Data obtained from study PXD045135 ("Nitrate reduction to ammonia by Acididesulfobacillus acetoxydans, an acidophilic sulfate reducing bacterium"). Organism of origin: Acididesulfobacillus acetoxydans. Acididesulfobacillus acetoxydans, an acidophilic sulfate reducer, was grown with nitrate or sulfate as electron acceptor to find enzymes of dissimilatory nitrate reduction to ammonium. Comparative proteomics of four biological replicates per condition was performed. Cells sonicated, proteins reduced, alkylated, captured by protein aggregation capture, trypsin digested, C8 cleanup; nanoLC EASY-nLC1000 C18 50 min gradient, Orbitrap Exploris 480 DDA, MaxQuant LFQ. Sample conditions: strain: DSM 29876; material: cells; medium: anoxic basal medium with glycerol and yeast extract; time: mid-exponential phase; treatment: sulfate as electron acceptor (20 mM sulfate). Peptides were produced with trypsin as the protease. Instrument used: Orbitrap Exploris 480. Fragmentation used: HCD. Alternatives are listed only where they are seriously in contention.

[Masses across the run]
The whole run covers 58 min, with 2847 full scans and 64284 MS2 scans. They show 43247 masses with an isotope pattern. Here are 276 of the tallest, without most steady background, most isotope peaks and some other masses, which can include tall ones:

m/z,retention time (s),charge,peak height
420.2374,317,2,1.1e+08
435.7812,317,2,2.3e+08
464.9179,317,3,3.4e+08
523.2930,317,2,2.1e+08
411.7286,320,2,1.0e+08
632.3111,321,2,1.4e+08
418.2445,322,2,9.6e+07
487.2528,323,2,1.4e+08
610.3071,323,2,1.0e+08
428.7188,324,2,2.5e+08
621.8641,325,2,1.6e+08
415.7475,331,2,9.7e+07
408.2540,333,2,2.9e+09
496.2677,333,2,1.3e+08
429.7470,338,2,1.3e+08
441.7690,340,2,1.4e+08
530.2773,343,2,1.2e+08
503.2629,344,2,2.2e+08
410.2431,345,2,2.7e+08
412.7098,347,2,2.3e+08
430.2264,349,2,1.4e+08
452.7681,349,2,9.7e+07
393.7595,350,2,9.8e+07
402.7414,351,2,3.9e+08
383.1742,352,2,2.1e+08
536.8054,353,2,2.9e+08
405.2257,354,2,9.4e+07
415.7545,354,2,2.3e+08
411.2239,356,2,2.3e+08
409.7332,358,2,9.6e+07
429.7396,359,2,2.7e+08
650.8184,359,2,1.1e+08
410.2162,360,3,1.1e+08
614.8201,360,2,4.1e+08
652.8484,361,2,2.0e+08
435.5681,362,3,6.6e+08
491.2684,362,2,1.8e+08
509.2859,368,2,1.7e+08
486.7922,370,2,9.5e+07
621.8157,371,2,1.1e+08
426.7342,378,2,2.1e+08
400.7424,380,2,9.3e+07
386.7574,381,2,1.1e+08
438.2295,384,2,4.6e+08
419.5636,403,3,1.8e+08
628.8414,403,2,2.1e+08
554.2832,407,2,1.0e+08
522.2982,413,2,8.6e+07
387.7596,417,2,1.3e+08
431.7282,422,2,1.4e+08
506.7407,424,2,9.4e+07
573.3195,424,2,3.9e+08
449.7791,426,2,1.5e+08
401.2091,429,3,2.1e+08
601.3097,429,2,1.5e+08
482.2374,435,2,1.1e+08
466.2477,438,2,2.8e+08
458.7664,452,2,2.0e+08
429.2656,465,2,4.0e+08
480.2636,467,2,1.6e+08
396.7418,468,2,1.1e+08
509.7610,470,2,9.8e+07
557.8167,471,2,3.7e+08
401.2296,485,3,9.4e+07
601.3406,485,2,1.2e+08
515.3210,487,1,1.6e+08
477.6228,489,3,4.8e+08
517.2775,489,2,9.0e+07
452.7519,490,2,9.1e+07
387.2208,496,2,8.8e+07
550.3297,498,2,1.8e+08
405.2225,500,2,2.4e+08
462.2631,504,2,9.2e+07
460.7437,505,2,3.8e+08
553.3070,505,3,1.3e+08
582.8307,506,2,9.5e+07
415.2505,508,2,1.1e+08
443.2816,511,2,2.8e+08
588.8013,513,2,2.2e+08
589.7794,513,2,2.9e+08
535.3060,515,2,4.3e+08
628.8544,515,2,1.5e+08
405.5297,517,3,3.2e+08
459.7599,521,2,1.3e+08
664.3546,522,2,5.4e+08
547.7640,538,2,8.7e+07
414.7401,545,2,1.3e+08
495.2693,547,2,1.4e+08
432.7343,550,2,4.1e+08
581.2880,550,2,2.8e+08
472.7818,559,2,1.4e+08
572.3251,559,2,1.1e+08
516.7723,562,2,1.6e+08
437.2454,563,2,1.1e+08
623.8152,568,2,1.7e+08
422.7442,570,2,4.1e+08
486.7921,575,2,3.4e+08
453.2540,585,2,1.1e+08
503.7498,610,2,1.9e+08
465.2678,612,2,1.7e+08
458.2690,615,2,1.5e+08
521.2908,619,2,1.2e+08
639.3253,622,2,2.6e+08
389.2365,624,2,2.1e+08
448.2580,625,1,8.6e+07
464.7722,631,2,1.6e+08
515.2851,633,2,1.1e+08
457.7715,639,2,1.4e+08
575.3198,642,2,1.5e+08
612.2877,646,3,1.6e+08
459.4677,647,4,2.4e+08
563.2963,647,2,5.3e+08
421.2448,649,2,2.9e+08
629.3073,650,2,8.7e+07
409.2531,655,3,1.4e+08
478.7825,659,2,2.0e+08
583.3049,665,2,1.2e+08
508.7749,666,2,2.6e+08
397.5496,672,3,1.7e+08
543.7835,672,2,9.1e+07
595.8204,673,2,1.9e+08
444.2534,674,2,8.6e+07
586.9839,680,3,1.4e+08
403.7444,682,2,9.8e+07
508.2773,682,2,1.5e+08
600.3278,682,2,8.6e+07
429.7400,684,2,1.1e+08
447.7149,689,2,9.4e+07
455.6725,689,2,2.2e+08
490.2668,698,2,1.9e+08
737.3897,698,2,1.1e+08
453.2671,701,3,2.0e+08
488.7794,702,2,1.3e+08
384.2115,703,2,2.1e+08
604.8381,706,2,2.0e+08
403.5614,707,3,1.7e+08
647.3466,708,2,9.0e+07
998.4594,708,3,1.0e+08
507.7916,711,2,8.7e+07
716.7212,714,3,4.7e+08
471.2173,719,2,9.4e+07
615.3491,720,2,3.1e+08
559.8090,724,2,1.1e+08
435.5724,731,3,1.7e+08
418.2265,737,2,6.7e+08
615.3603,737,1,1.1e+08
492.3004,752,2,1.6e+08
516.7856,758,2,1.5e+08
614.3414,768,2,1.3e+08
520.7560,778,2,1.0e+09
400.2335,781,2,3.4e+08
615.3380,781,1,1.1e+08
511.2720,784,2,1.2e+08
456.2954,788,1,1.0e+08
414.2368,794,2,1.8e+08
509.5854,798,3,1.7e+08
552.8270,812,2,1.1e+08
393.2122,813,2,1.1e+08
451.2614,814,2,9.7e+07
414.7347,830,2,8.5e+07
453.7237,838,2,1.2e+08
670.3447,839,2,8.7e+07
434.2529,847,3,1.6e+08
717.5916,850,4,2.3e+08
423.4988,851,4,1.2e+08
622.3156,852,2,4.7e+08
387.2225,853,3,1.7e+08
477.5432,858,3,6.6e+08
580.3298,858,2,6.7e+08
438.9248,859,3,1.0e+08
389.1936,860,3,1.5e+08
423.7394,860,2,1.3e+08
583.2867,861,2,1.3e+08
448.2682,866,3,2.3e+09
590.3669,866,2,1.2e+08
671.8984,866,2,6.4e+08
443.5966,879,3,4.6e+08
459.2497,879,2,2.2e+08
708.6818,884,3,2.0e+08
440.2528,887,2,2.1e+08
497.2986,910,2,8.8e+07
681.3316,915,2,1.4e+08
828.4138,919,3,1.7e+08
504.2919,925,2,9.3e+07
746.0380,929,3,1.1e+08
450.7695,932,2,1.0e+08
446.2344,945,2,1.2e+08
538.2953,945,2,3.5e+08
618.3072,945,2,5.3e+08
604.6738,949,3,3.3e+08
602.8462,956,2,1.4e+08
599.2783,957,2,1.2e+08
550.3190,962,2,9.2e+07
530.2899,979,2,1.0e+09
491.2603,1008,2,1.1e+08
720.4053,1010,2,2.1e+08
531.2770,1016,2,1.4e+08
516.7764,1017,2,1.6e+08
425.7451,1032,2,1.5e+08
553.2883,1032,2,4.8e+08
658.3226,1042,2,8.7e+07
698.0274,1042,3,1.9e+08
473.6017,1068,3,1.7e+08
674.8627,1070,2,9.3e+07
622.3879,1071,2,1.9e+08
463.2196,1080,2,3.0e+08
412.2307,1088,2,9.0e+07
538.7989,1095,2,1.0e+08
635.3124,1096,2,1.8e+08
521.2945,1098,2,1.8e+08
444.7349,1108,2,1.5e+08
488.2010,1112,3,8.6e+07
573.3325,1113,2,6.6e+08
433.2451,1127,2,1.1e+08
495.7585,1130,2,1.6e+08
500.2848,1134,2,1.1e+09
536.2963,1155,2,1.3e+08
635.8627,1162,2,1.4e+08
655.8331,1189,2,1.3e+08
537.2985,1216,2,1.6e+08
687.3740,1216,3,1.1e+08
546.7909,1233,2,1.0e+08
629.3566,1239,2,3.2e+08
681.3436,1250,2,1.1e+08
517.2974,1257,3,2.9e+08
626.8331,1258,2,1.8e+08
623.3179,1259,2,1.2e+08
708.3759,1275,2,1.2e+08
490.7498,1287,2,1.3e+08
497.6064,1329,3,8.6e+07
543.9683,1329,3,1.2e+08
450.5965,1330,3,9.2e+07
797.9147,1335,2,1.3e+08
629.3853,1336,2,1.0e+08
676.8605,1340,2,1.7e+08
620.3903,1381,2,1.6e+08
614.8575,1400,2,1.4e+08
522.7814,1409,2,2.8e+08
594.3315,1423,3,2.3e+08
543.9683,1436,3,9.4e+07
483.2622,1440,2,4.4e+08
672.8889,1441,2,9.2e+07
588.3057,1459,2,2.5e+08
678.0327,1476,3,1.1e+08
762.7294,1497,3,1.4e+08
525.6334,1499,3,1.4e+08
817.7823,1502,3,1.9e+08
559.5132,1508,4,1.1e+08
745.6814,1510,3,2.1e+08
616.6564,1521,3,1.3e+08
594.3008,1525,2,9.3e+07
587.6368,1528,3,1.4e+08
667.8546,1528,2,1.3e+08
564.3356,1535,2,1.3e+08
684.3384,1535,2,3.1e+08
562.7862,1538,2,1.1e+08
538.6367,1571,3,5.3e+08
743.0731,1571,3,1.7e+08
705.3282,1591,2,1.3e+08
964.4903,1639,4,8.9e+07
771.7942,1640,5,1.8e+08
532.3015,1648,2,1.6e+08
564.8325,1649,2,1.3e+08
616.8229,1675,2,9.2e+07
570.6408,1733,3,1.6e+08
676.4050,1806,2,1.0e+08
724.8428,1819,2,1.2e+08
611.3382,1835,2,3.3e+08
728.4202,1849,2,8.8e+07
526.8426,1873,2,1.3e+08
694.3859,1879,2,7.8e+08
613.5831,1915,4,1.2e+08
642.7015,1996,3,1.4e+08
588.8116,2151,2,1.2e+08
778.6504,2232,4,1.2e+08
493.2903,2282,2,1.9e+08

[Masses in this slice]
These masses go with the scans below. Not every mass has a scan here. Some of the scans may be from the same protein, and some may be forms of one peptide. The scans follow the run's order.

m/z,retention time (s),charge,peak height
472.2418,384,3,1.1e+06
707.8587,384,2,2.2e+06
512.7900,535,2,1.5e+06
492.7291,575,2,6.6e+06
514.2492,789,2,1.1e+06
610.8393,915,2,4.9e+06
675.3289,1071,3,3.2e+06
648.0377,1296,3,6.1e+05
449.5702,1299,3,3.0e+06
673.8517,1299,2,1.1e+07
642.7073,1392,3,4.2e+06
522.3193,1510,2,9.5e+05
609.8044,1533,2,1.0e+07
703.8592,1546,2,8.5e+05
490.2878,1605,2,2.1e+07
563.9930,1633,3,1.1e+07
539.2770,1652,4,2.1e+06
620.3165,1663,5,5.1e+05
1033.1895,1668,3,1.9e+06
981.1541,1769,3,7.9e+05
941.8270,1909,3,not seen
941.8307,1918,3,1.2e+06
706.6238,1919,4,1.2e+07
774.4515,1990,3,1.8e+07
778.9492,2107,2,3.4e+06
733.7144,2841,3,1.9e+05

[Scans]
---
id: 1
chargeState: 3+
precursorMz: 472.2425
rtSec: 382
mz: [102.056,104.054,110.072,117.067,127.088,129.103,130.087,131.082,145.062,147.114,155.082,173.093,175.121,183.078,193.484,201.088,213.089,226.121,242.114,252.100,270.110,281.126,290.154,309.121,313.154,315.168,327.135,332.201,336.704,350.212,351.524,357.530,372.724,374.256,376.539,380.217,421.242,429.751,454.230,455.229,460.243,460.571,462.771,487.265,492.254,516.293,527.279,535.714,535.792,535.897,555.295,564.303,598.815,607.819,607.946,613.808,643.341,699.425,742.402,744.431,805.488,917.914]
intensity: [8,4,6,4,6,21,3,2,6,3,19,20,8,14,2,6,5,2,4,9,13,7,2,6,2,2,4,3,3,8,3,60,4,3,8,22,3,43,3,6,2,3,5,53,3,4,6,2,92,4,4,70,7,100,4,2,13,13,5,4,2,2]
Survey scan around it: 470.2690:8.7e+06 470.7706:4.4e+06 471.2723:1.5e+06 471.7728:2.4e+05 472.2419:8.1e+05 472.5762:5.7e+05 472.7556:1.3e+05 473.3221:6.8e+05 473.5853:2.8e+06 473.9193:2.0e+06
Peak labels: 175.121 is y1, 516.293 is y5, 336.704 is y6^2, 380.217 is y7^2, 429.751 is y8^2, 487.265 is y9^2, 535.792 is y10^2, 564.303 is y11^2, 376.539 is y11^3, 607.819 is y12^2, 643.341 is y13^2, 201.088 is b2, 742.402 is y7-NH3, 421.242 is y8-NH3^2, 527.279 is y10-NH3^2, 555.295 is y11-H2O^2, 598.815 is y12-H2O^2, 183.078 is b2-H2O, 270.110 is b3-H2O, 327.135 is b4-H2O, 102.056 is a1, 173.093 is a2, 117.067 is SG-CO internal, 127.088 is GP-CO internal, 145.062 is SG internal, 155.082 is GP internal, 213.089 is PD internal, 242.114 is SGP internal, 313.154 is ASGP internal
Assignment: EASGPDVSRGGVQR
Probability: 0.99
Source protein: ATP-dependent protease ATPase subunit HslU (hslU, A0A8S0XZS8)

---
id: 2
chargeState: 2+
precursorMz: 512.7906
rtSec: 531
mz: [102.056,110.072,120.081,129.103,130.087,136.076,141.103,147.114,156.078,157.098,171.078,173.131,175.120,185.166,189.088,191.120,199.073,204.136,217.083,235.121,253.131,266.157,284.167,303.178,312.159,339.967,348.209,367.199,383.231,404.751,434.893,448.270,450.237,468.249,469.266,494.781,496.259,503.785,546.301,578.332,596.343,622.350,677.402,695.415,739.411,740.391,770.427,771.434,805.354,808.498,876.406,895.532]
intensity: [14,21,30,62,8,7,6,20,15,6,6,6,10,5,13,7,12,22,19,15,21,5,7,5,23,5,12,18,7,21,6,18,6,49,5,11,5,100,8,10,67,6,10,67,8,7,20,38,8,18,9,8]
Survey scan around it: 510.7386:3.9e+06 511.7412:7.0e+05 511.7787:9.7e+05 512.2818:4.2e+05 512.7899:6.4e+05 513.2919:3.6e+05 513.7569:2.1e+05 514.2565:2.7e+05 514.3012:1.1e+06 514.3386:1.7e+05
Peak labels: 147.114 is y1, 204.136 is y2, 367.199 is y3, 468.249 is y4, 596.343 is y5, 695.415 is y6, 348.209 is y6^2, 808.498 is y7, 404.751 is y7^2, 895.532 is y8, 448.270 is y8^2, 217.083 is b2, 129.103 is y1-H2O, 130.087 is y1-NH3, 450.237 is y4-H2O, 578.332 is y5-H2O, 677.402 is y6-H2O, 199.073 is b2-H2O, 312.159 is b3-H2O, 102.056 is a1, 189.088 is a2, 503.785 is precursor-H2O^2, 136.076 is immonium Y
Assignment: ESIVKTYGK
Probability: 0.99
Source protein: Pyruvate:ferredoxin oxidoreductase (DEACI_1060, A0A8S0XVN2)

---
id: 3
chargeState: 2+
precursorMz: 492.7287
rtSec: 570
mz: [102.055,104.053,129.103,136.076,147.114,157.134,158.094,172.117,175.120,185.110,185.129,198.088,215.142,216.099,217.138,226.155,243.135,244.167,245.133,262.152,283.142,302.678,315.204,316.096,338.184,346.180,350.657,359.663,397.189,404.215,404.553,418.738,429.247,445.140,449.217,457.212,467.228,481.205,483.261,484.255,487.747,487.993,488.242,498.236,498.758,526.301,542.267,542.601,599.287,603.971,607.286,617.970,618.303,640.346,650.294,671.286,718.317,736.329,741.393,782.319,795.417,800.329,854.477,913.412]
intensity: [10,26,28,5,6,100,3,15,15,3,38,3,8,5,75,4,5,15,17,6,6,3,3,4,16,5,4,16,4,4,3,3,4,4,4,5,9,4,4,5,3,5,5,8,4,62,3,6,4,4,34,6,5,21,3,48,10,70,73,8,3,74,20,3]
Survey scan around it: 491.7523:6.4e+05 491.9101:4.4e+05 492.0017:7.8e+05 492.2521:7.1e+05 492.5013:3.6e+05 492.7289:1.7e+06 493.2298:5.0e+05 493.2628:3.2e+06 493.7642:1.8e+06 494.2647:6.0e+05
Peak labels: 175.120 is y1, 338.184 is y2, 467.228 is y3, 671.286 is y5, 800.329 is y6, 913.412 is y7, 457.212 is y7^2, 185.129 is b2, 158.094 is y1-NH3, 449.217 is y3-H2O, 607.286 is y5-CH4SO, 736.329 is y6-CH4SO, 782.319 is y6-H2O, 157.134 is a2, 102.055 is immonium E, 104.053 is immonium M, 136.076 is immonium Y
Assignment: ALEGM[+15.9949]EYR
Probability: 0.99
Source protein: Pyruvate:ferredoxin oxidoreductase (DEACI_1060, A0A8S0XVN2)
Likely co-fragmented peptide: MLTNPGGAPK, 2+, precursor 493.26. Ions: 147.114 is y1, 244.167 is y2, 245.133 is b2, 315.204 is y3, 346.180 is b3, 429.247 is y5, 526.301 is y6, 640.346 is y7, 741.393 is y8, 854.477 is y9

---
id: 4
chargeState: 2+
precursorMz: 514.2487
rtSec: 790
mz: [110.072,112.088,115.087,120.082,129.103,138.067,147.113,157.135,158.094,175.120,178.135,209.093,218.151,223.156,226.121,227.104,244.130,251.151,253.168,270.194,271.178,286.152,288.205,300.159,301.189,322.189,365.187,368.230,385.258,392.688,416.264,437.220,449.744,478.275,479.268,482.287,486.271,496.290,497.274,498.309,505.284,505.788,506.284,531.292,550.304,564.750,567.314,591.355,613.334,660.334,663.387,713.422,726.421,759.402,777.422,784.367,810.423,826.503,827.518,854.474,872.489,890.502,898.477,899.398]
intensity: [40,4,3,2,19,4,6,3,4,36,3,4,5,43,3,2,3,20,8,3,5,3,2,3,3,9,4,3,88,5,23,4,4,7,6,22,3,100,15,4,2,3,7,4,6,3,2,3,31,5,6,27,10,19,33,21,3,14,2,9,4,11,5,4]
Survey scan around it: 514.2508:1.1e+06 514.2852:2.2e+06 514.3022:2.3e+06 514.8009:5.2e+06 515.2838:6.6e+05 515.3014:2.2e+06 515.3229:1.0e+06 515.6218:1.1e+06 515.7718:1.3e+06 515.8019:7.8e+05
Peak labels: 175.120 is y1, 322.189 is y2, 437.220 is y3, 784.367 is y6, 392.688 is y6^2, 899.398 is y7, 244.130 is b2, 158.094 is y1-NH3, 226.121 is b2-H2O, 227.104 is b2-NH3, 112.088 is immonium R-NH3, 120.082 is immonium F
Assignment: KDPYSDFR
Probability: 0.90
Source protein: Cro/C1-type HTH domain protein (DEACI_0087, A0A8S0Y1G7)

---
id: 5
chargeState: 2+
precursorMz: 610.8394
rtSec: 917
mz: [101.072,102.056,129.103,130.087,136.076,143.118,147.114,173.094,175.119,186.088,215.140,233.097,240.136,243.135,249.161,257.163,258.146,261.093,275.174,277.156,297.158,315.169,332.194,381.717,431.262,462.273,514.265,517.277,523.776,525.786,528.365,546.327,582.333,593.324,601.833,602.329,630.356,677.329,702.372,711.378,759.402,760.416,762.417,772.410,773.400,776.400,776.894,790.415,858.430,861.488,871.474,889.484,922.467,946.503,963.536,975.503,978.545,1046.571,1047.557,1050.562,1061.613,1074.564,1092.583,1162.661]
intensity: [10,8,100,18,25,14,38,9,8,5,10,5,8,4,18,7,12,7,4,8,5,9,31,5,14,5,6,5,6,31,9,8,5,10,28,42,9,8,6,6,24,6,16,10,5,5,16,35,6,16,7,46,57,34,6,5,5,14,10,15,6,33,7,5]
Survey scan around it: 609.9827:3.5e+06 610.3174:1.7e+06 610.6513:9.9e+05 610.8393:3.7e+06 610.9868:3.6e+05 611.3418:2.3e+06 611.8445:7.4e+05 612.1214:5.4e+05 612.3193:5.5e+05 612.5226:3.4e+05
Peak labels: 147.114 is y1, 275.174 is y2, 332.194 is y3, 431.262 is y4, 978.545 is y8, 243.135 is b2, 514.265 is b4, 677.329 is b5, 790.415 is b6, 889.484 is b7, 946.503 is b8, 1074.564 is b9, 129.103 is y1-H2O, 130.087 is y1-NH3, 257.163 is y2-H2O, 258.146 is y2-NH3, 315.169 is y3-NH3, 772.410 is b6-H2O, 871.474 is b7-H2O, 102.056 is a1, 215.140 is a2, 762.417 is a6, 861.488 is a7, 1046.571 is a9, 601.833 is precursor-H2O^2, 602.329 is precursor-NH3^2, 186.088 is GQ internal, 249.161 is YI-CO internal, 277.156 is YI internal, 101.072 is immonium Q, 136.076 is immonium Y
Assignment: ELDRYIVGQK
Probability: 0.99
Source protein: ATP-dependent protease ATPase subunit HslU (hslU, A0A8S0XZS8)
Likely co-fragmented peptide: GIKYENEVIR, 2+, precursor 610.84. Ions: 175.119 is y1, 462.273 is b4, 630.356 is y5, 759.402 is y6, 922.467 is y7, 1050.562 is y8

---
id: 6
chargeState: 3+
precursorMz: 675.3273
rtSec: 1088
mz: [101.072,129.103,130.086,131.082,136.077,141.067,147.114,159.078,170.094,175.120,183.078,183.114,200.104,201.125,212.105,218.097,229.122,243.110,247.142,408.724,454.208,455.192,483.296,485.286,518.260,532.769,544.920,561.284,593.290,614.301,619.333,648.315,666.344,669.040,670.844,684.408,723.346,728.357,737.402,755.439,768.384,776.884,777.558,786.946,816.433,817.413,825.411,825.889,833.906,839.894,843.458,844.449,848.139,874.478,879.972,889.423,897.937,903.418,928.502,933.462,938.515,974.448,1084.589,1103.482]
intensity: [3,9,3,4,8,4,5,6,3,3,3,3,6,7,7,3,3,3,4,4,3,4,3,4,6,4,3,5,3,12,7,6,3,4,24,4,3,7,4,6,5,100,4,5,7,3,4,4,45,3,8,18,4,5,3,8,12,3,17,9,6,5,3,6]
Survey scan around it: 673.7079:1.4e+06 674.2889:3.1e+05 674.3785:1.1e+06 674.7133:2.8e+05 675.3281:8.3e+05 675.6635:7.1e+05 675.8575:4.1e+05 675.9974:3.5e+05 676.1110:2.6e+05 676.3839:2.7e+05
Peak labels: 175.120 is y1, 532.769 is y9^2, 614.301 is y10^2, 670.844 is y11^2, 728.357 is y12^2, 776.884 is y13^2, 833.906 is y14^2, 897.937 is y15^2, 933.462 is y16^2, 159.078 is b2, 889.423 is y15-NH3^2, 141.067 is b2-H2O, 212.105 is b3-H2O, 454.208 is b5-H2O, 455.192 is b5-NH3, 131.082 is a2, 200.104 is AQ internal, 201.125 is DI-CO internal, 229.122 is DI internal, 243.110 is QN internal, 101.072 is immonium Q, 136.077 is immonium Y
Assignment: GTAQNPDIYFQGREASNR
Probability: 0.99
Source protein: Pyruvate:ferredoxin oxidoreductase (DEACI_1060, A0A8S0XVN2)

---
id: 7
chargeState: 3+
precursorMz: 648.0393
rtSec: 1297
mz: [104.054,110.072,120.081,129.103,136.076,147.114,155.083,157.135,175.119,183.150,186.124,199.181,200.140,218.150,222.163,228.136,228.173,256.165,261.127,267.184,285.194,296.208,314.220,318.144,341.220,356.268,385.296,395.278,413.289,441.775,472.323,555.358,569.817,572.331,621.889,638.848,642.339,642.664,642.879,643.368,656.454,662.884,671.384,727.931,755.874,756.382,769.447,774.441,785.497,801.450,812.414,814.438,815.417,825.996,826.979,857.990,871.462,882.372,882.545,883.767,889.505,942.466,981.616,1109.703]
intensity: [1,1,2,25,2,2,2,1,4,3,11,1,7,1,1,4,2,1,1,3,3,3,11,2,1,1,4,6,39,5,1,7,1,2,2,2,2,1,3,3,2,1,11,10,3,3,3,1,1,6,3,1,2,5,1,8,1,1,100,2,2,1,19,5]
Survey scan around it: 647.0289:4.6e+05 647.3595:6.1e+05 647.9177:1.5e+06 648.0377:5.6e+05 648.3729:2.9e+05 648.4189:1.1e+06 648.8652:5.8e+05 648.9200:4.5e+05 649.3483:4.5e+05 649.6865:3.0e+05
Peak labels: 175.119 is y1, 642.879 is y12^2, 671.384 is y13^2, 727.931 is y14^2, 801.450 is y15^2, 857.990 is y16^2, 572.331 is y16^3, 228.136 is b2, 341.220 is b3, 769.447 is y15-CH4SO^2, 825.996 is y16-CH4SO^2, 200.140 is a2, 104.054 is immonium M
Assignment: NILM[+15.9949]IGPTGVGKTEIARR
Probability: 0.90
Source protein: ATP-dependent protease ATPase subunit HslU (hslU, A0A8S0XZS8)
Likely co-fragmented peptide: GKKVPEALAILR, 2+, precursor 647.92. Ions: 186.124 is b2, 314.220 is b3, 413.289 is b4, 656.454 is y6, 785.497 is y7, 882.545 is y8, 981.616 is y9

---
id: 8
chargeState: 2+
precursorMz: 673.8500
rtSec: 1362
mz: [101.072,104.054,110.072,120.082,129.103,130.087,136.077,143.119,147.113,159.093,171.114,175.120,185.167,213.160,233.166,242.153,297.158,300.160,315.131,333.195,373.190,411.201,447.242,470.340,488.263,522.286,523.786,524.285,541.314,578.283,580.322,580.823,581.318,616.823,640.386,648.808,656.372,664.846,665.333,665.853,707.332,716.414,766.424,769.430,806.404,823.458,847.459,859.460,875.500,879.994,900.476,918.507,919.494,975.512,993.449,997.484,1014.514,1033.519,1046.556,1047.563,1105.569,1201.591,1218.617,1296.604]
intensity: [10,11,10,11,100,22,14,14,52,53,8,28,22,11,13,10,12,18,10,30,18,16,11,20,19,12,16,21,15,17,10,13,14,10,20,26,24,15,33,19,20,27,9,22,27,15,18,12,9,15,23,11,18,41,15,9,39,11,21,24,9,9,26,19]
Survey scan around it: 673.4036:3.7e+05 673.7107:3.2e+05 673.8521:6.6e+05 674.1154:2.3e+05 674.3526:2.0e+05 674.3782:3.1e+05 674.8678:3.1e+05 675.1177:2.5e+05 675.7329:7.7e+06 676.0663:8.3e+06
Peak labels: 147.113 is y1, 333.195 is y2, 447.242 is y3, 578.283 is y4, 707.332 is y5, 806.404 is y6, 919.494 is y7, 1033.519 is y8, 1218.617 is y10, 541.314 is b5, 640.386 is b6, 769.430 is b7, 900.476 is b8, 1014.514 is b9, 129.103 is y1-H2O, 130.087 is y1-NH3, 1201.591 is y10-NH3, 297.158 is b3-NH3, 411.201 is b4-NH3, 524.285 is b5-NH3, 997.484 is b9-NH3, 664.846 is precursor-H2O^2, 665.333 is precursor-NH3^2, 101.072 is immonium Q, 104.054 is immonium M, 159.093 is immonium W
Assignment: KGQNIVEMNWK
Probability: 0.99
Source protein: Pyruvate:ferredoxin oxidoreductase (DEACI_1060, A0A8S0XVN2)

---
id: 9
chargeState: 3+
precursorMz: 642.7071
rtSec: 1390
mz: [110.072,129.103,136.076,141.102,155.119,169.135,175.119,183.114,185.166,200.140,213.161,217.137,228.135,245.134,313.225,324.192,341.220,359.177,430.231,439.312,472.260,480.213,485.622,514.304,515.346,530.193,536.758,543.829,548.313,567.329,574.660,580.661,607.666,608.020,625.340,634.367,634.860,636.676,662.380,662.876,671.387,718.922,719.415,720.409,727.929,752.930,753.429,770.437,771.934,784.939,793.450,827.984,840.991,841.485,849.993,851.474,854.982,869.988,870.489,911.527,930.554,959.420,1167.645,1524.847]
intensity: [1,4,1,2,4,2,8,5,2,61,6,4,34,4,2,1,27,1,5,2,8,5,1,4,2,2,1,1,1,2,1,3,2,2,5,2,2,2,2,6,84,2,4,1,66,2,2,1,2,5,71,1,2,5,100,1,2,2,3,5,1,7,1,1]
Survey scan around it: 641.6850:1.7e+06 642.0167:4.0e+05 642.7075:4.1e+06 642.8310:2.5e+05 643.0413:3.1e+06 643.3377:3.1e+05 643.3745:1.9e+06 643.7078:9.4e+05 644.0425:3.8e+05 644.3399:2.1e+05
Against scan 7, the neutral mass is about 16.00 Da lighter. The peaks in common include scan 7's b2, b3, y1, y13^2 and y14^2. Shifted by that mass, divided by the ion's charge: that scan's y15^2 to 793.450, y16^2 to 849.993.
Peak labels: 175.119 is y1, 515.346 is y4, 930.554 is y8, 543.829 is y10^2, 671.387 is y13^2, 727.929 is y14^2, 793.450 is y15^2, 849.993 is y16^2, 228.135 is b2, 341.220 is b3, 472.260 is b4, 1524.847 is b15, 634.367 is y12-NH3^2, 662.380 is y13-H2O^2, 662.876 is y13-NH3^2, 718.922 is y14-H2O^2, 719.415 is y14-NH3^2, 784.939 is y15-NH3^2, 840.991 is y16-H2O^2, 841.485 is y16-NH3^2, 324.192 is b3-NH3, 567.329 is b5-H2O, 625.340 is b6-NH3, 200.140 is a2, 313.225 is a3, 217.137 is LM-CO internal, 245.134 is LM internal
Assignment: NILMIGPTGVGKTEIARR
Probability: 0.99
Source protein: ATP-dependent protease ATPase subunit HslU (hslU, A0A8S0XZS8)

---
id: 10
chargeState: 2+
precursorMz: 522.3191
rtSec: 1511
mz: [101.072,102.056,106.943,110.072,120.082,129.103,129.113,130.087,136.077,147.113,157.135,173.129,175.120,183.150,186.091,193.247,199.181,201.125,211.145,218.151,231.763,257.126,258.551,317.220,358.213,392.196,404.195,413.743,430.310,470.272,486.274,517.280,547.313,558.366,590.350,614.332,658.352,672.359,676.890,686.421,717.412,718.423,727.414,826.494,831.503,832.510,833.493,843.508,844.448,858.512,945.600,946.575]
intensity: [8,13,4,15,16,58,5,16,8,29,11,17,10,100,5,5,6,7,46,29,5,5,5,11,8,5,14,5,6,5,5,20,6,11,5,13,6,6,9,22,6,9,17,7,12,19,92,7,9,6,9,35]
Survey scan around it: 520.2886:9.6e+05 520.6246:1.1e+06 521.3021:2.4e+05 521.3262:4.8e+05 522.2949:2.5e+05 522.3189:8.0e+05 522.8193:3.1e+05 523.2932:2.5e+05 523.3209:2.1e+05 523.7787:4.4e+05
Peak labels: 147.113 is y1, 218.151 is y2, 317.220 is y3, 430.310 is y4, 558.366 is y5, 686.421 is y6, 833.493 is y7, 946.575 is y8, 211.145 is b2, 358.213 is b3, 486.274 is b4, 614.332 is b5, 727.414 is b6, 826.494 is b7, 129.103 is y1-H2O, 130.087 is y1-NH3, 201.125 is y2-NH3, 183.150 is a2, 257.126 is QQ internal, 404.195 is FQQ internal, 517.280 is LFQQ internal, 101.072 is immonium Q, 120.082 is immonium F
Assignment: PLFQQIVAK
Probability: 0.99
Source protein: Pyruvate:ferredoxin oxidoreductase (DEACI_1060, A0A8S0XVN2)

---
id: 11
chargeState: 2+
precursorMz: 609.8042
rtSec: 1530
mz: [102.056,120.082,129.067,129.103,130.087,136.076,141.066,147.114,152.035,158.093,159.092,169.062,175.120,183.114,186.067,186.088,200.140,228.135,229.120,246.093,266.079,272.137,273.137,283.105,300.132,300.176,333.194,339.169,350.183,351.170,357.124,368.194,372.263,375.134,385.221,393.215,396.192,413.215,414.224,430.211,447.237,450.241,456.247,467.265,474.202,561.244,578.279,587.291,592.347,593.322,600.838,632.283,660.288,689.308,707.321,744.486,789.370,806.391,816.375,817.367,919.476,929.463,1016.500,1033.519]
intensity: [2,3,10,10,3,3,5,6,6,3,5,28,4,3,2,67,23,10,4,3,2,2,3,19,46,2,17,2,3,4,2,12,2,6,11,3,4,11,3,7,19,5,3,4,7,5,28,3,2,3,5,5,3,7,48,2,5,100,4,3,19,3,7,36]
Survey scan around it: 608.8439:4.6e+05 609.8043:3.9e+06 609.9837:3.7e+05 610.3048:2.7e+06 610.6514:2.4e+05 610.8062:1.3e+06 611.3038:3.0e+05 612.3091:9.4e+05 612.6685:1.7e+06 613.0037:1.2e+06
Compared with scan 8, the neutral mass is about 128.09 Da lighter. Shared peaks include that scan's y1, y2, y3, y4, y5, y6, y7 and y8. Moved by the same mass: scan 8's b5 to 413.215 (b4 here).
Peak labels: 147.114 is y1, 333.194 is y2, 447.237 is y3, 578.279 is y4, 707.321 is y5, 806.391 is y6, 919.476 is y7, 1033.519 is y8, 186.088 is b2, 300.132 is b3, 413.215 is b4, 129.103 is y1-H2O, 130.087 is y1-NH3, 430.211 is y3-NH3, 689.308 is y5-H2O, 789.370 is y6-NH3, 1016.500 is y8-NH3, 169.062 is b2-NH3, 283.105 is b3-NH3, 396.192 is b4-NH3, 158.093 is a2, 272.137 is a3, 385.221 is a4, 200.140 is NI-CO internal, 228.135 is NI internal, 229.120 is VE internal, 246.093 is MN internal, 357.124 is EMN-H2O internal, 375.134 is EMN internal, 456.247 is NIVE internal, 474.202 is VEMN internal, 102.056 is immonium E, 159.092 is immonium W
Assignment: GQNIVEMNWK
Probability: 0.99
Source protein: Pyruvate:ferredoxin oxidoreductase (DEACI_1060, A0A8S0XVN2)

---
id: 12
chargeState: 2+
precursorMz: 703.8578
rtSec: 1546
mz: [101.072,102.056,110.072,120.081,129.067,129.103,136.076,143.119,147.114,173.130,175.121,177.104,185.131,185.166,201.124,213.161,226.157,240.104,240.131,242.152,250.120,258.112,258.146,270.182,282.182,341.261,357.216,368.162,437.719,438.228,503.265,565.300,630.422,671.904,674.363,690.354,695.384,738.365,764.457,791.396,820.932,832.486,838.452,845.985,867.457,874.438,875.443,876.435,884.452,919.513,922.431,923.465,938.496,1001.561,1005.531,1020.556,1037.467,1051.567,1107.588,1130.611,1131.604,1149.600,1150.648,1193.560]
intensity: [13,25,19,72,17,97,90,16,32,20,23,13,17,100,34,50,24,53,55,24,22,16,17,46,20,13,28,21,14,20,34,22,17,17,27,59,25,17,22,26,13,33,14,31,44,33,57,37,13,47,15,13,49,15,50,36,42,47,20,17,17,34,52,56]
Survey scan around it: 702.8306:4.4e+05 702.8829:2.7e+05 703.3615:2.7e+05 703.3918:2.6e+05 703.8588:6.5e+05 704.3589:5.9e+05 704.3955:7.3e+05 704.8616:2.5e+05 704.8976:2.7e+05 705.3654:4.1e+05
Peak labels: 147.114 is y1, 630.422 is y6, 832.486 is y8, 919.513 is y9, 1020.556 is y10, 1149.600 is y11, 258.112 is b2, 129.103 is y1-H2O, 1131.604 is y11-H2O, 240.104 is b2-H2O, 102.056 is a1, 101.072 is immonium Q
Assignment: EQETSSDLGSLLK
Probability: 0.90
Source protein: Cro/C1-type HTH domain protein (DEACI_0087, A0A8S0Y1G7)
Likely co-fragmented peptide: VIGVDMTPEMVSK, 2+, precursor 703.36. Ions: 213.161 is b2, 270.182 is b3, 690.354 is y6, 1037.467 is y9, 1193.560 is y11

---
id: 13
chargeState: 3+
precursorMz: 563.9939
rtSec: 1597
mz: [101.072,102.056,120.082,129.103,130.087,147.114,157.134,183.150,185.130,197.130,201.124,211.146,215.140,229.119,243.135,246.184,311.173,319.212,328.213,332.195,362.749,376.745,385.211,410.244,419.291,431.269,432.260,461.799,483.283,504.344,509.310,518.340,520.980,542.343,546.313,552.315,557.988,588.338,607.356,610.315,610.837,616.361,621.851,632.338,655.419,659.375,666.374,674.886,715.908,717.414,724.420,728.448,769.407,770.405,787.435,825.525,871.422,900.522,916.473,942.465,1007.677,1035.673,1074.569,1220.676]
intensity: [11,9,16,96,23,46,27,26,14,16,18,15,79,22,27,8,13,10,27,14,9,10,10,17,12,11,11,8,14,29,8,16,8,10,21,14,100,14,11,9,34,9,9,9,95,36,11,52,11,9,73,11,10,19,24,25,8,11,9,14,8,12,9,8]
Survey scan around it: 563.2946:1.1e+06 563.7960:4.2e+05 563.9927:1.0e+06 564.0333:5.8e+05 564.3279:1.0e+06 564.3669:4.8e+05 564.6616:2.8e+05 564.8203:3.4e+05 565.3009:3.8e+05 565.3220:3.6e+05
Relative to scan 5, the neutral mass is about 469.30 Da heavier. Recurring here: scan 5's b2, y1, y3 and y4.
Peak labels: 147.114 is y1, 332.195 is y3, 431.269 is y4, 432.260 is y7^2, 546.313 is y9^2, 1220.676 is y10, 610.837 is y10^2, 674.886 is y11^2, 724.420 is y12^2, 520.980 is y13^3, 243.135 is b2, 129.103 is y1-H2O, 130.087 is y1-NH3, 666.374 is y11-NH3^2, 715.908 is y12-NH3^2, 483.283 is b8-H2O^2, 102.056 is a1, 215.140 is a2, 557.988 is precursor-H2O^3, 201.124 is LD-CO internal, 229.119 is LD internal, 101.072 is immonium Q
Assignment: EIVKELDRYIVGQK
Probability: 0.99
Source protein: ATP-dependent protease ATPase subunit HslU (hslU, A0A8S0XZS8)
Likely co-fragmented peptide: SRIGKLPIGIPGGVVVK, 3+, precursor 564.03. Ions: 246.184 is y2, 542.343 is b5, 655.419 is y7, 825.525 is y9, 1035.673 is b10

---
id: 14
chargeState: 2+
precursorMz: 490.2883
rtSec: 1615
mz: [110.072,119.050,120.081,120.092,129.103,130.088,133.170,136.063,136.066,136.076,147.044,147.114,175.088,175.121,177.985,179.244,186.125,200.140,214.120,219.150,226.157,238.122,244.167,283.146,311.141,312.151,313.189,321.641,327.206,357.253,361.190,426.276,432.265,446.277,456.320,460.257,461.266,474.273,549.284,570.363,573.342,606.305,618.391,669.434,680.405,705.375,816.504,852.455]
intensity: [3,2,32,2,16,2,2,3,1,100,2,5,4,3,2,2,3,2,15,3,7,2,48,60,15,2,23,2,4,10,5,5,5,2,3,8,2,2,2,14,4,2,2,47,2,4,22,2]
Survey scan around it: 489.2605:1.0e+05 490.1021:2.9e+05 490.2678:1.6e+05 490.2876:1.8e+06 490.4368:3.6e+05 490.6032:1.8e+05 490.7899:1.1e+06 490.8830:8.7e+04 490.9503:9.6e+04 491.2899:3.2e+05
Peak labels: 147.114 is y1, 244.167 is y2, 357.253 is y3, 456.320 is y4, 570.363 is y5, 669.434 is y6, 816.504 is y7, 311.141 is b2, 129.103 is y1-H2O, 130.088 is y1-NH3, 226.157 is y2-H2O, 283.146 is a2, 186.125 is VN-CO internal, 214.120 is VN internal, 313.189 is VNV internal, 327.206 is NVL internal, 361.190 is FVN internal, 426.276 is VNVL internal, 460.257 is FVNV internal, 120.081 is immonium F, 136.076 is immonium Y
Assignment: YFVNVLPK
Probability: 0.99
Source protein: Pyruvate:ferredoxin oxidoreductase (DEACI_1060, A0A8S0XVN2)

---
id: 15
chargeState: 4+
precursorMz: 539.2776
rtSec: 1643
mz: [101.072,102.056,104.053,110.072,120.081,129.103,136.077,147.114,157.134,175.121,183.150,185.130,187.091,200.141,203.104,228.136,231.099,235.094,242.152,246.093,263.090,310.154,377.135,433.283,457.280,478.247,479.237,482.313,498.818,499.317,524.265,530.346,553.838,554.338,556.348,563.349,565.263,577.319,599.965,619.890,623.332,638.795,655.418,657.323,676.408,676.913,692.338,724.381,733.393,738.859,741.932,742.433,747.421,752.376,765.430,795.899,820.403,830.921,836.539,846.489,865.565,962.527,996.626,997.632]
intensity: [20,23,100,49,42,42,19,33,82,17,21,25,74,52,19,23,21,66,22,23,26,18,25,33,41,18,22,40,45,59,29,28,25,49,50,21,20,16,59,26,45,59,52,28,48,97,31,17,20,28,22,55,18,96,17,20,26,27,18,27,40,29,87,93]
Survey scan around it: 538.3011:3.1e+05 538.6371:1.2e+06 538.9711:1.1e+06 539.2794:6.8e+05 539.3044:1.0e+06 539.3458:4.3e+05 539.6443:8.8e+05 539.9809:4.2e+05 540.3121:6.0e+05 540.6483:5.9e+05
Peak labels: 175.121 is y1, 478.247 is y4, 577.319 is y5, 692.338 is y6, 820.403 is y7, 479.237 is y8^2, 565.263 is y10^2, 638.795 is y11^2, 738.859 is y13^2, 830.921 is y15^2, 599.965 is y16^3, 657.323 is y18^3, 185.130 is b2, 765.430 is b8, 747.421 is b8-H2O, 157.134 is a2, 310.154 is ATH internal, 101.072 is immonium Q, 104.053 is immonium M, 110.072 is immonium H, 120.081 is immonium F
Assignment: ALATHALSIFGDHQDVMATR
Probability: 0.99
Source protein: Pyruvate:ferredoxin oxidoreductase (DEACI_1060, A0A8S0XVN2)

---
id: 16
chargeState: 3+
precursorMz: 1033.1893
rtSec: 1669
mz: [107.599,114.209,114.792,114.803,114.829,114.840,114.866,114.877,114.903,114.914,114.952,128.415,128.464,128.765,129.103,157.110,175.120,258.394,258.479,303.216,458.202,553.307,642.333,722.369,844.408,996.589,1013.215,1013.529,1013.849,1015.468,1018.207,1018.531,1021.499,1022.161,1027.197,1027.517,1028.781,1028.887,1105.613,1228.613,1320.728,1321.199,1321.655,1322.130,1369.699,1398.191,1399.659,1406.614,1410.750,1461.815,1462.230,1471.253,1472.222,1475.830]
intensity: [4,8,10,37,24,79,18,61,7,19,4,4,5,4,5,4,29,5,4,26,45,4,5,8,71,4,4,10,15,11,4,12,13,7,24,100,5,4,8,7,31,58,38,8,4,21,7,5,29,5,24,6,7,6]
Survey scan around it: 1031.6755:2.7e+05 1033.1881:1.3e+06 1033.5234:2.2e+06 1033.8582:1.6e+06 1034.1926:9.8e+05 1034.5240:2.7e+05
Peak labels: 175.120 is y1, 303.216 is y2, 1105.613 is y10, 553.307 is y10^2, 1410.750 is y13, 1228.613 is y23^2, 1471.253 is y28^2, 458.202 is b4, 642.333 is b6, 722.369 is b14^2, 844.408 is b16^2, 1398.191 is b27^2, 1462.230 is b28^2, 157.110 is y1-H2O, 1369.699 is y26-NH3^2, 1027.197 is precursor-H2O^3, 1027.517 is precursor-NH3^3
Assignment: REGDALPVSAFSGREDGTFPLGTAAYEKR
Probability: 0.90
Source protein: Pyruvate:ferredoxin oxidoreductase (DEACI_1060, A0A8S0XVN2)

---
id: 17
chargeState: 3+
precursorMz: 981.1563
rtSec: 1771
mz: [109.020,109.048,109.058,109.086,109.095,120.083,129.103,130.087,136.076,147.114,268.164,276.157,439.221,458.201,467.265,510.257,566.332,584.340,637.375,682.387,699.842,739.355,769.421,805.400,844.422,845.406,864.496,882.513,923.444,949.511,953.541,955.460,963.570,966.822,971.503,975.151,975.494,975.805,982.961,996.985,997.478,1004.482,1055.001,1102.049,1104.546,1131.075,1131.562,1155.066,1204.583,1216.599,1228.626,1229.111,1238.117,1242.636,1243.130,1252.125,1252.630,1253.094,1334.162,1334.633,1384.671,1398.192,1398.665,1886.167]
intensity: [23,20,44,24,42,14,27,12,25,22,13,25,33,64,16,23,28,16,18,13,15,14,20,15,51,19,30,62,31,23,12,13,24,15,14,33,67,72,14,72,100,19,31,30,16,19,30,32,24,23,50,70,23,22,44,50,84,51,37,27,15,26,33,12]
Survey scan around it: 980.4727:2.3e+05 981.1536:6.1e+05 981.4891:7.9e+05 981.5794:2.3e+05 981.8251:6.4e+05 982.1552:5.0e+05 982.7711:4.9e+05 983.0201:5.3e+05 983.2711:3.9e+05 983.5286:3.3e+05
Relative to scan 16, the neutral mass is about 156.10 Da lighter. Recurring here: that scan's b4, b16^2 and b27^2. Moved by the same mass: scan 16's y2 to 147.114 (y1 here), y10 to 949.511 (y9 here).
Peak labels: 147.114 is y1, 276.157 is y2, 439.221 is y3, 510.257 is y4, 739.355 is y7, 949.511 is y9, 1242.636 is y24^2, 458.201 is b4, 844.422 is b16^2, 923.444 is b18^2, 996.985 is b19^2, 1102.049 is b21^2, 1216.599 is b24^2, 1252.125 is b25^2, 1398.192 is b27^2, 129.103 is y1-H2O, 130.087 is y1-NH3, 1384.671 is y27-NH3^2, 1243.130 is b25-H2O^2, 975.151 is precursor-H2O^3, 975.494 is precursor-NH3^3, 120.083 is immonium F, 136.076 is immonium Y, 997.478 is b19^2 13C, 1252.630 is b25^2 13C
Assignment: REGDALPVSAFSGREDGTFPLGTAAYEK
Probability: 0.90
Source protein: Pyruvate:ferredoxin oxidoreductase (DEACI_1060, A0A8S0XVN2)

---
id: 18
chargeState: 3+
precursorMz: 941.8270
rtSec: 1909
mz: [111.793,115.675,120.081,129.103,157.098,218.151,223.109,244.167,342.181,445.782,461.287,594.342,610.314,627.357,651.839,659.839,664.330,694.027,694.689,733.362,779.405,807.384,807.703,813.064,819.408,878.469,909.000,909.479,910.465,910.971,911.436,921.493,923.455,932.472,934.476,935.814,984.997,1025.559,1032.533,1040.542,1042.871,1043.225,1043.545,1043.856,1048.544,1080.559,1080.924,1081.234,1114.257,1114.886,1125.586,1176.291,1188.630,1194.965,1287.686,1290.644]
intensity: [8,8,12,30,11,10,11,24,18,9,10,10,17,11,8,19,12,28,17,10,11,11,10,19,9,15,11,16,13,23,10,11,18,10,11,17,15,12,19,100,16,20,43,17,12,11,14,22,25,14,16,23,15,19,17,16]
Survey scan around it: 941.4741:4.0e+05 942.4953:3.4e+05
Peak labels: 244.167 is y2, 1025.559 is y9, 1188.630 is y10, 1287.686 is y11, 923.455 is b9, 659.839 is b13^2, 733.362 is b14^2, 1290.644 is b24^2, 129.103 is y1-H2O, 1043.545 is y19-NH3^2, 935.814 is precursor-H2O^3, 120.081 is immonium F
Assignment: YGLGSKDTTPAQVFAVYKNLEAPEPK
Probability: 0.90
Source protein: Pyruvate:ferredoxin oxidoreductase (DEACI_1060, A0A8S0XVN2)

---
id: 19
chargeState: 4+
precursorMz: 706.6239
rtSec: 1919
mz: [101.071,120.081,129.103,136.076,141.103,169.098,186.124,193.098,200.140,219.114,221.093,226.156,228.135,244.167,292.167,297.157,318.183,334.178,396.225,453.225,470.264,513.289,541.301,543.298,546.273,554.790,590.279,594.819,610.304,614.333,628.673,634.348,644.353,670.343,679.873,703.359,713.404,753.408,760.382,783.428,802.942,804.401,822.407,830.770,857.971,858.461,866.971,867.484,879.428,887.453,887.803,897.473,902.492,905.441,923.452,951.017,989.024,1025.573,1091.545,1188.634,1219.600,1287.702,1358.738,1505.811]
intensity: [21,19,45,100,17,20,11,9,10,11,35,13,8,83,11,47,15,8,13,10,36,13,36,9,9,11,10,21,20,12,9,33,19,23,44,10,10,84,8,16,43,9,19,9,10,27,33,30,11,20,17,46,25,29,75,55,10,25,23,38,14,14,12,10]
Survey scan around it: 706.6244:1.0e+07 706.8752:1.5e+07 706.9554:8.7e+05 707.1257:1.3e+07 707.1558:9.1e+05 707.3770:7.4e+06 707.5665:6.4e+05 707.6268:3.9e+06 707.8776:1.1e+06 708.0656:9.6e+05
Same neutral mass as scan 18, at another charge and at about the same time. Recurring here: scan 18's b9, y2, y9, y10 and y11.
Peak labels: 244.167 is y2, 470.264 is y4, 541.301 is y5, 670.343 is y6, 783.428 is y7, 897.473 is y8, 1025.573 is y9, 513.289 is y9^2, 1188.634 is y10, 594.819 is y10^2, 1287.702 is y11, 644.353 is y11^2, 1358.738 is y12, 679.873 is y12^2, 1505.811 is y13, 753.408 is y13^2, 802.942 is y14^2, 866.971 is y15^2, 902.492 is y16^2, 951.017 is y17^2, 634.348 is y17^3, 830.770 is y23^3, 221.093 is b2, 334.178 is b3, 822.407 is b8, 923.452 is b9, 1091.545 is b11, 546.273 is b11^2, 1219.600 is b12, 610.304 is b12^2, 129.103 is y1-H2O, 226.156 is y2-H2O, 857.971 is y15-H2O^2, 858.461 is y15-NH3^2, 905.441 is b9-H2O, 453.225 is b9-H2O^2, 760.382 is b15-NH3^2, 193.098 is a2, 141.103 is PA-CO internal, 169.098 is PA internal, 200.140 is QV-CO internal, 219.114 is FA internal, 228.135 is QV internal, 292.167 is YK internal, 297.157 is PAQ internal, 318.183 is VFA internal, 396.225 is PAQV internal, 543.298 is PAQVF internal, 614.333 is PAQVFA internal, 101.071 is immonium Q, 120.081 is immonium F, 136.076 is immonium Y
Assignment: YGLGSKDTTPAQVFAVYKNLEAPEPK
Probability: 0.99
Source protein: Pyruvate:ferredoxin oxidoreductase (DEACI_1060, A0A8S0XVN2)

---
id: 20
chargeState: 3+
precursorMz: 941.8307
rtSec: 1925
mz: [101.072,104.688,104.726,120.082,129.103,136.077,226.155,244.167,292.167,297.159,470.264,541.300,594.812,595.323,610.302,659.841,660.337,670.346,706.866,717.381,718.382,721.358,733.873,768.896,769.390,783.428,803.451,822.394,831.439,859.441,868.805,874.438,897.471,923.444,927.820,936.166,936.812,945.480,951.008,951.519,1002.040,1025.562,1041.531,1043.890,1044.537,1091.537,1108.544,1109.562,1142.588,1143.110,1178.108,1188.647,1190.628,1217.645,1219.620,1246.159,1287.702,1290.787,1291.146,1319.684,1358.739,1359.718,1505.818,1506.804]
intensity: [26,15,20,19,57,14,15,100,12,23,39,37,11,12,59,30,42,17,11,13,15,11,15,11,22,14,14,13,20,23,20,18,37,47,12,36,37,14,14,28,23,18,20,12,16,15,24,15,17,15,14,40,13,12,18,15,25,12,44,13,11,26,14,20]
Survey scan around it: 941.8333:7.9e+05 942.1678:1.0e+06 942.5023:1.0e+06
Same neutral mass as scan 19, in a different charge state and at about the same time. Shared peaks include that scan's y8, y9, y10, y10^2, y11, y12, y13 and y17^2.
Peak labels: 244.167 is y2, 470.264 is y4, 541.300 is y5, 670.346 is y6, 783.428 is y7, 897.471 is y8, 1025.562 is y9, 1188.647 is y10, 594.812 is y10^2, 1287.702 is y11, 1358.739 is y12, 1505.818 is y13, 951.008 is y17^2, 1109.562 is y20^2, 721.358 is b7, 822.394 is b8, 923.444 is b9, 1091.537 is b11, 610.302 is b12^2, 659.841 is b13^2, 768.896 is b15^2, 129.103 is y1-H2O, 226.155 is y2-H2O, 936.166 is precursor-NH3^3, 292.167 is YK internal, 297.159 is PAQ internal, 101.072 is immonium Q, 120.082 is immonium F, 136.077 is immonium Y, 660.337 is b13^2 13C
Assignment: YGLGSKDTTPAQVFAVYKNLEAPEPK
Probability: 0.99
Source protein: Pyruvate:ferredoxin oxidoreductase (DEACI_1060, A0A8S0XVN2)

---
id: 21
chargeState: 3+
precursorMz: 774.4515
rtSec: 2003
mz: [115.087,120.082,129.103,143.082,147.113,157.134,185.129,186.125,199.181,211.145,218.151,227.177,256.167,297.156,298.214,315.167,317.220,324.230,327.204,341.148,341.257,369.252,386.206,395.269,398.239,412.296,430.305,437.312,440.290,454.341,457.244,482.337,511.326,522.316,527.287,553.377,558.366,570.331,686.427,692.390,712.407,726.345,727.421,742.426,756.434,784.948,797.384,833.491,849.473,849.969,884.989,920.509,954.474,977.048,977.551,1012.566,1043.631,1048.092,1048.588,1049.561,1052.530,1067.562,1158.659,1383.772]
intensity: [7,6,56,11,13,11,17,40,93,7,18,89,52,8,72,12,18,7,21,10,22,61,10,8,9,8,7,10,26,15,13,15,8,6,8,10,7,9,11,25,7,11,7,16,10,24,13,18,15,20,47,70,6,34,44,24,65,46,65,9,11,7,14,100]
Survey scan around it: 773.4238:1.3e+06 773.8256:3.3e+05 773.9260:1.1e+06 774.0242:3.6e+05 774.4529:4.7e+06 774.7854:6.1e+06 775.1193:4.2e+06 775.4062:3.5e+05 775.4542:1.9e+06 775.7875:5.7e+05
Relative to scan 10, this peptide measures about 1277.71 Da heavier. The peaks in common include that scan's y1, y2, y3, y4, y5, y6 and y7.
Peak labels: 147.113 is y1, 218.151 is y2, 317.220 is y3, 430.305 is y4, 558.366 is y5, 686.427 is y6, 833.491 is y7, 1043.631 is y9, 522.316 is y9^2, 1158.659 is y10, 1383.772 is y12, 692.390 is y12^2, 756.434 is y13^2, 784.948 is y14^2, 849.473 is y15^2, 884.989 is y16^2, 920.509 is y17^2, 977.048 is y18^2, 1012.566 is y19^2, 1048.092 is y20^2, 227.177 is b2, 298.214 is b3, 369.252 is b4, 482.337 is b5, 553.377 is b6, 129.103 is y1-H2O, 412.296 is y4-H2O, 199.181 is a2, 341.257 is a4, 454.341 is a5, 115.087 is AA-CO internal, 143.082 is AA internal, 157.134 is LA-CO internal, 185.129 is LA internal, 186.125 is GK internal, 211.145 is PL internal, 256.167 is LAA internal, 297.156 is EGK-H2O internal, 315.167 is EGK internal, 327.204 is AALA internal, 341.148 is PQD internal, 386.206 is AEGK internal, 727.421 is PLFQQI internal, 120.082 is immonium F, 849.969 is y15^2 13C, 977.551 is y18^2 13C, 1048.588 is y20^2 13C
Assignment: LLAALAAEGKPQDPLFQQIVAK
Probability: 0.99
Source protein: Pyruvate:ferredoxin oxidoreductase (DEACI_1060, A0A8S0XVN2)

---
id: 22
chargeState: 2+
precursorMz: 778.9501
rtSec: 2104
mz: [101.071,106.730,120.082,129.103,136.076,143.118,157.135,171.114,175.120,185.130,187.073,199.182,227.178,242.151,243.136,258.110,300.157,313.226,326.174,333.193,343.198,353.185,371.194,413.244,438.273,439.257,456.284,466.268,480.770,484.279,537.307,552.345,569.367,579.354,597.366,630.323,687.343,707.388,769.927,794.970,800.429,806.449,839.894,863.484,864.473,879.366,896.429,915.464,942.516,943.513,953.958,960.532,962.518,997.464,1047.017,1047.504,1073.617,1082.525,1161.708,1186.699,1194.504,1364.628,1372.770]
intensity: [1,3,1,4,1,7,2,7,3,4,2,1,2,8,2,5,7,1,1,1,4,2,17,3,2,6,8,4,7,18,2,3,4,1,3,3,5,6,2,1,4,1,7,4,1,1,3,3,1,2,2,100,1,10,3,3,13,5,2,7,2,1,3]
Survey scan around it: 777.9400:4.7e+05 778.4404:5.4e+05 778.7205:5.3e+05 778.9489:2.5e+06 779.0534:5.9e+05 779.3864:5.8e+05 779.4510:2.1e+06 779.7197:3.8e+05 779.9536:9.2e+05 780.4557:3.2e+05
Peak labels: 175.120 is y1, 333.193 is y3, 707.388 is y6, 806.449 is y7, 863.484 is y8, 960.532 is y9, 480.770 is y9^2, 1073.617 is y10, 537.307 is y10^2, 1186.699 is y11, 1372.770 is y13, 185.130 is b2, 242.151 is b3, 371.194 is b4, 484.279 is b5, 597.366 is b6, 942.516 is y9-H2O, 943.513 is y9-NH3, 353.185 is b4-H2O, 466.268 is b5-H2O, 579.354 is b6-H2O, 157.135 is a2, 343.198 is a4, 456.284 is a5, 569.367 is a6, 187.073 is GE internal, 199.182 is LL-CO internal, 227.178 is LL internal, 243.136 is EL internal, 258.110 is AGE internal, 300.157 is GEL internal, 413.244 is GELL internal, 101.071 is immonium Q, 120.082 is immonium F
Assignment: IAGELLPGVFQVSAR
Probability: 0.99
Source protein: Pyruvate:ferredoxin oxidoreductase (DEACI_1060, A0A8S0XVN2)

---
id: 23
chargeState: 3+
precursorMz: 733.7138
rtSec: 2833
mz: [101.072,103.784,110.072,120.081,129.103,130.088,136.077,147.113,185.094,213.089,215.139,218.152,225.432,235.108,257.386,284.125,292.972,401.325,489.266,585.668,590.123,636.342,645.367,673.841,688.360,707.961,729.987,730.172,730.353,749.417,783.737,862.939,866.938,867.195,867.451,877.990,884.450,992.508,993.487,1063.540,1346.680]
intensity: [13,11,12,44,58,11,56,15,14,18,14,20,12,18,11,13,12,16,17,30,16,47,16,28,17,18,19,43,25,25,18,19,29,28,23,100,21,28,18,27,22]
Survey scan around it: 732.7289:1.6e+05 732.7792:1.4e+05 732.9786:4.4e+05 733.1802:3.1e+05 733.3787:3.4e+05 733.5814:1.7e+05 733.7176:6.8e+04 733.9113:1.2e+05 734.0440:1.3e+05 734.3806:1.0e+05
Peak labels: 147.113 is y1, 218.152 is y2, 489.266 is y5, 636.342 is y6, 749.417 is y7, 992.508 is y9, 1063.540 is y10, 1346.680 is y13, 673.841 is y13^2, 235.108 is b2, 129.103 is y1-H2O, 130.088 is y1-NH3, 688.360 is b7-H2O, 284.125 is PDA internal, 101.072 is immonium Q, 120.081 is immonium F, 136.077 is immonium Y
Assignment: YASLATVFPDAADQLFEAAAK
Probability: 0.90
Source protein: Pyruvate:ferredoxin oxidoreductase (DEACI_1060, A0A8S0XVN2)

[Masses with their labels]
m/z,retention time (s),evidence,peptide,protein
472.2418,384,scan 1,EASGPDVSRGGVQR,hslU
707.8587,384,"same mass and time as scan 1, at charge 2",EASGPDVSRGGVQR,hslU
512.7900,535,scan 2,ESIVKTYGK,Pyruvate:ferredoxin oxidoreductase (A0A8S0XVN2)
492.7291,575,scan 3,ALEGM[+15.9949]EYR,Pyruvate:ferredoxin oxidoreductase (A0A8S0XVN2)
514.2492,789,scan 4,KDPYSDFR,Cro/C1-type HTH domain protein (A0A8S0Y1G7)
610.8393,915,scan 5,ELDRYIVGQK,hslU
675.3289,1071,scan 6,GTAQNPDIYFQGREASNR,Pyruvate:ferredoxin oxidoreductase (A0A8S0XVN2)
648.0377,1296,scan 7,NILM[+15.9949]IGPTGVGKTEIARR,hslU
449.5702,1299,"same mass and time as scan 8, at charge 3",KGQNIVEMNWK,Pyruvate:ferredoxin oxidoreductase (A0A8S0XVN2)
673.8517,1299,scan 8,KGQNIVEMNWK,Pyruvate:ferredoxin oxidoreductase (A0A8S0XVN2)
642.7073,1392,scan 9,NILMIGPTGVGKTEIARR,hslU
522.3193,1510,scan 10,PLFQQIVAK,Pyruvate:ferredoxin oxidoreductase (A0A8S0XVN2)
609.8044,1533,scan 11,GQNIVEMNWK,Pyruvate:ferredoxin oxidoreductase (A0A8S0XVN2)
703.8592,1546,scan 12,EQETSSDLGSLLK,Cro/C1-type HTH domain protein (A0A8S0Y1G7)
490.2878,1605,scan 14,YFVNVLPK,Pyruvate:ferredoxin oxidoreductase (A0A8S0XVN2)
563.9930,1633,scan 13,EIVKELDRYIVGQK,hslU
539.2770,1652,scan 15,ALATHALSIFGDHQDVMATR,Pyruvate:ferredoxin oxidoreductase (A0A8S0XVN2)
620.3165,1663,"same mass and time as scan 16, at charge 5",REGDALPVSAFSGREDGTFPLGTAAYEKR,Pyruvate:ferredoxin oxidoreductase (A0A8S0XVN2)
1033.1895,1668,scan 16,REGDALPVSAFSGREDGTFPLGTAAYEKR,Pyruvate:ferredoxin oxidoreductase (A0A8S0XVN2)
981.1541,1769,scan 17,REGDALPVSAFSGREDGTFPLGTAAYEK,Pyruvate:ferredoxin oxidoreductase (A0A8S0XVN2)
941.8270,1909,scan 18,YGLGSKDTTPAQVFAVYKNLEAPEPK,Pyruvate:ferredoxin oxidoreductase (A0A8S0XVN2)
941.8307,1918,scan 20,YGLGSKDTTPAQVFAVYKNLEAPEPK,Pyruvate:ferredoxin oxidoreductase (A0A8S0XVN2)
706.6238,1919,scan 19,YGLGSKDTTPAQVFAVYKNLEAPEPK,Pyruvate:ferredoxin oxidoreductase (A0A8S0XVN2)
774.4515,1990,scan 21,LLAALAAEGKPQDPLFQQIVAK,Pyruvate:ferredoxin oxidoreductase (A0A8S0XVN2)
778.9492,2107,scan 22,IAGELLPGVFQVSAR,Pyruvate:ferredoxin oxidoreductase (A0A8S0XVN2)
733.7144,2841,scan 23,YASLATVFPDAADQLFEAAAK,Pyruvate:ferredoxin oxidoreductase (A0A8S0XVN2)

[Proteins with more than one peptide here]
- Scans 1, 5, 7, 9 and 13: 4 peptides of ATP-dependent protease ATPase subunit HslU (hslU, A0A8S0XZS8). These scans cover residues 8-21, 52-69 and 281-294 of its 459 residues.
- Scans 2, 3, 6, 8, 10, 11, 14, 15, 16, 17, 18, 19, 20, 21, 22 and 23: 14 peptides of Pyruvate:ferredoxin oxidoreductase (DEACI_1060, A0A8S0XVN2). These scans cover residues 100-134, 217-234, 312-319, 362-387, 583-602, 649-677, 732-739, 932-953 and 1139-1159 of its 1178 residues.
- Scans 4 and 12: 2 peptides of Cro/C1-type HTH domain protein (DEACI_0087, A0A8S0Y1G7). These scans cover residues 3-15 and 81-88 of its 225 residues.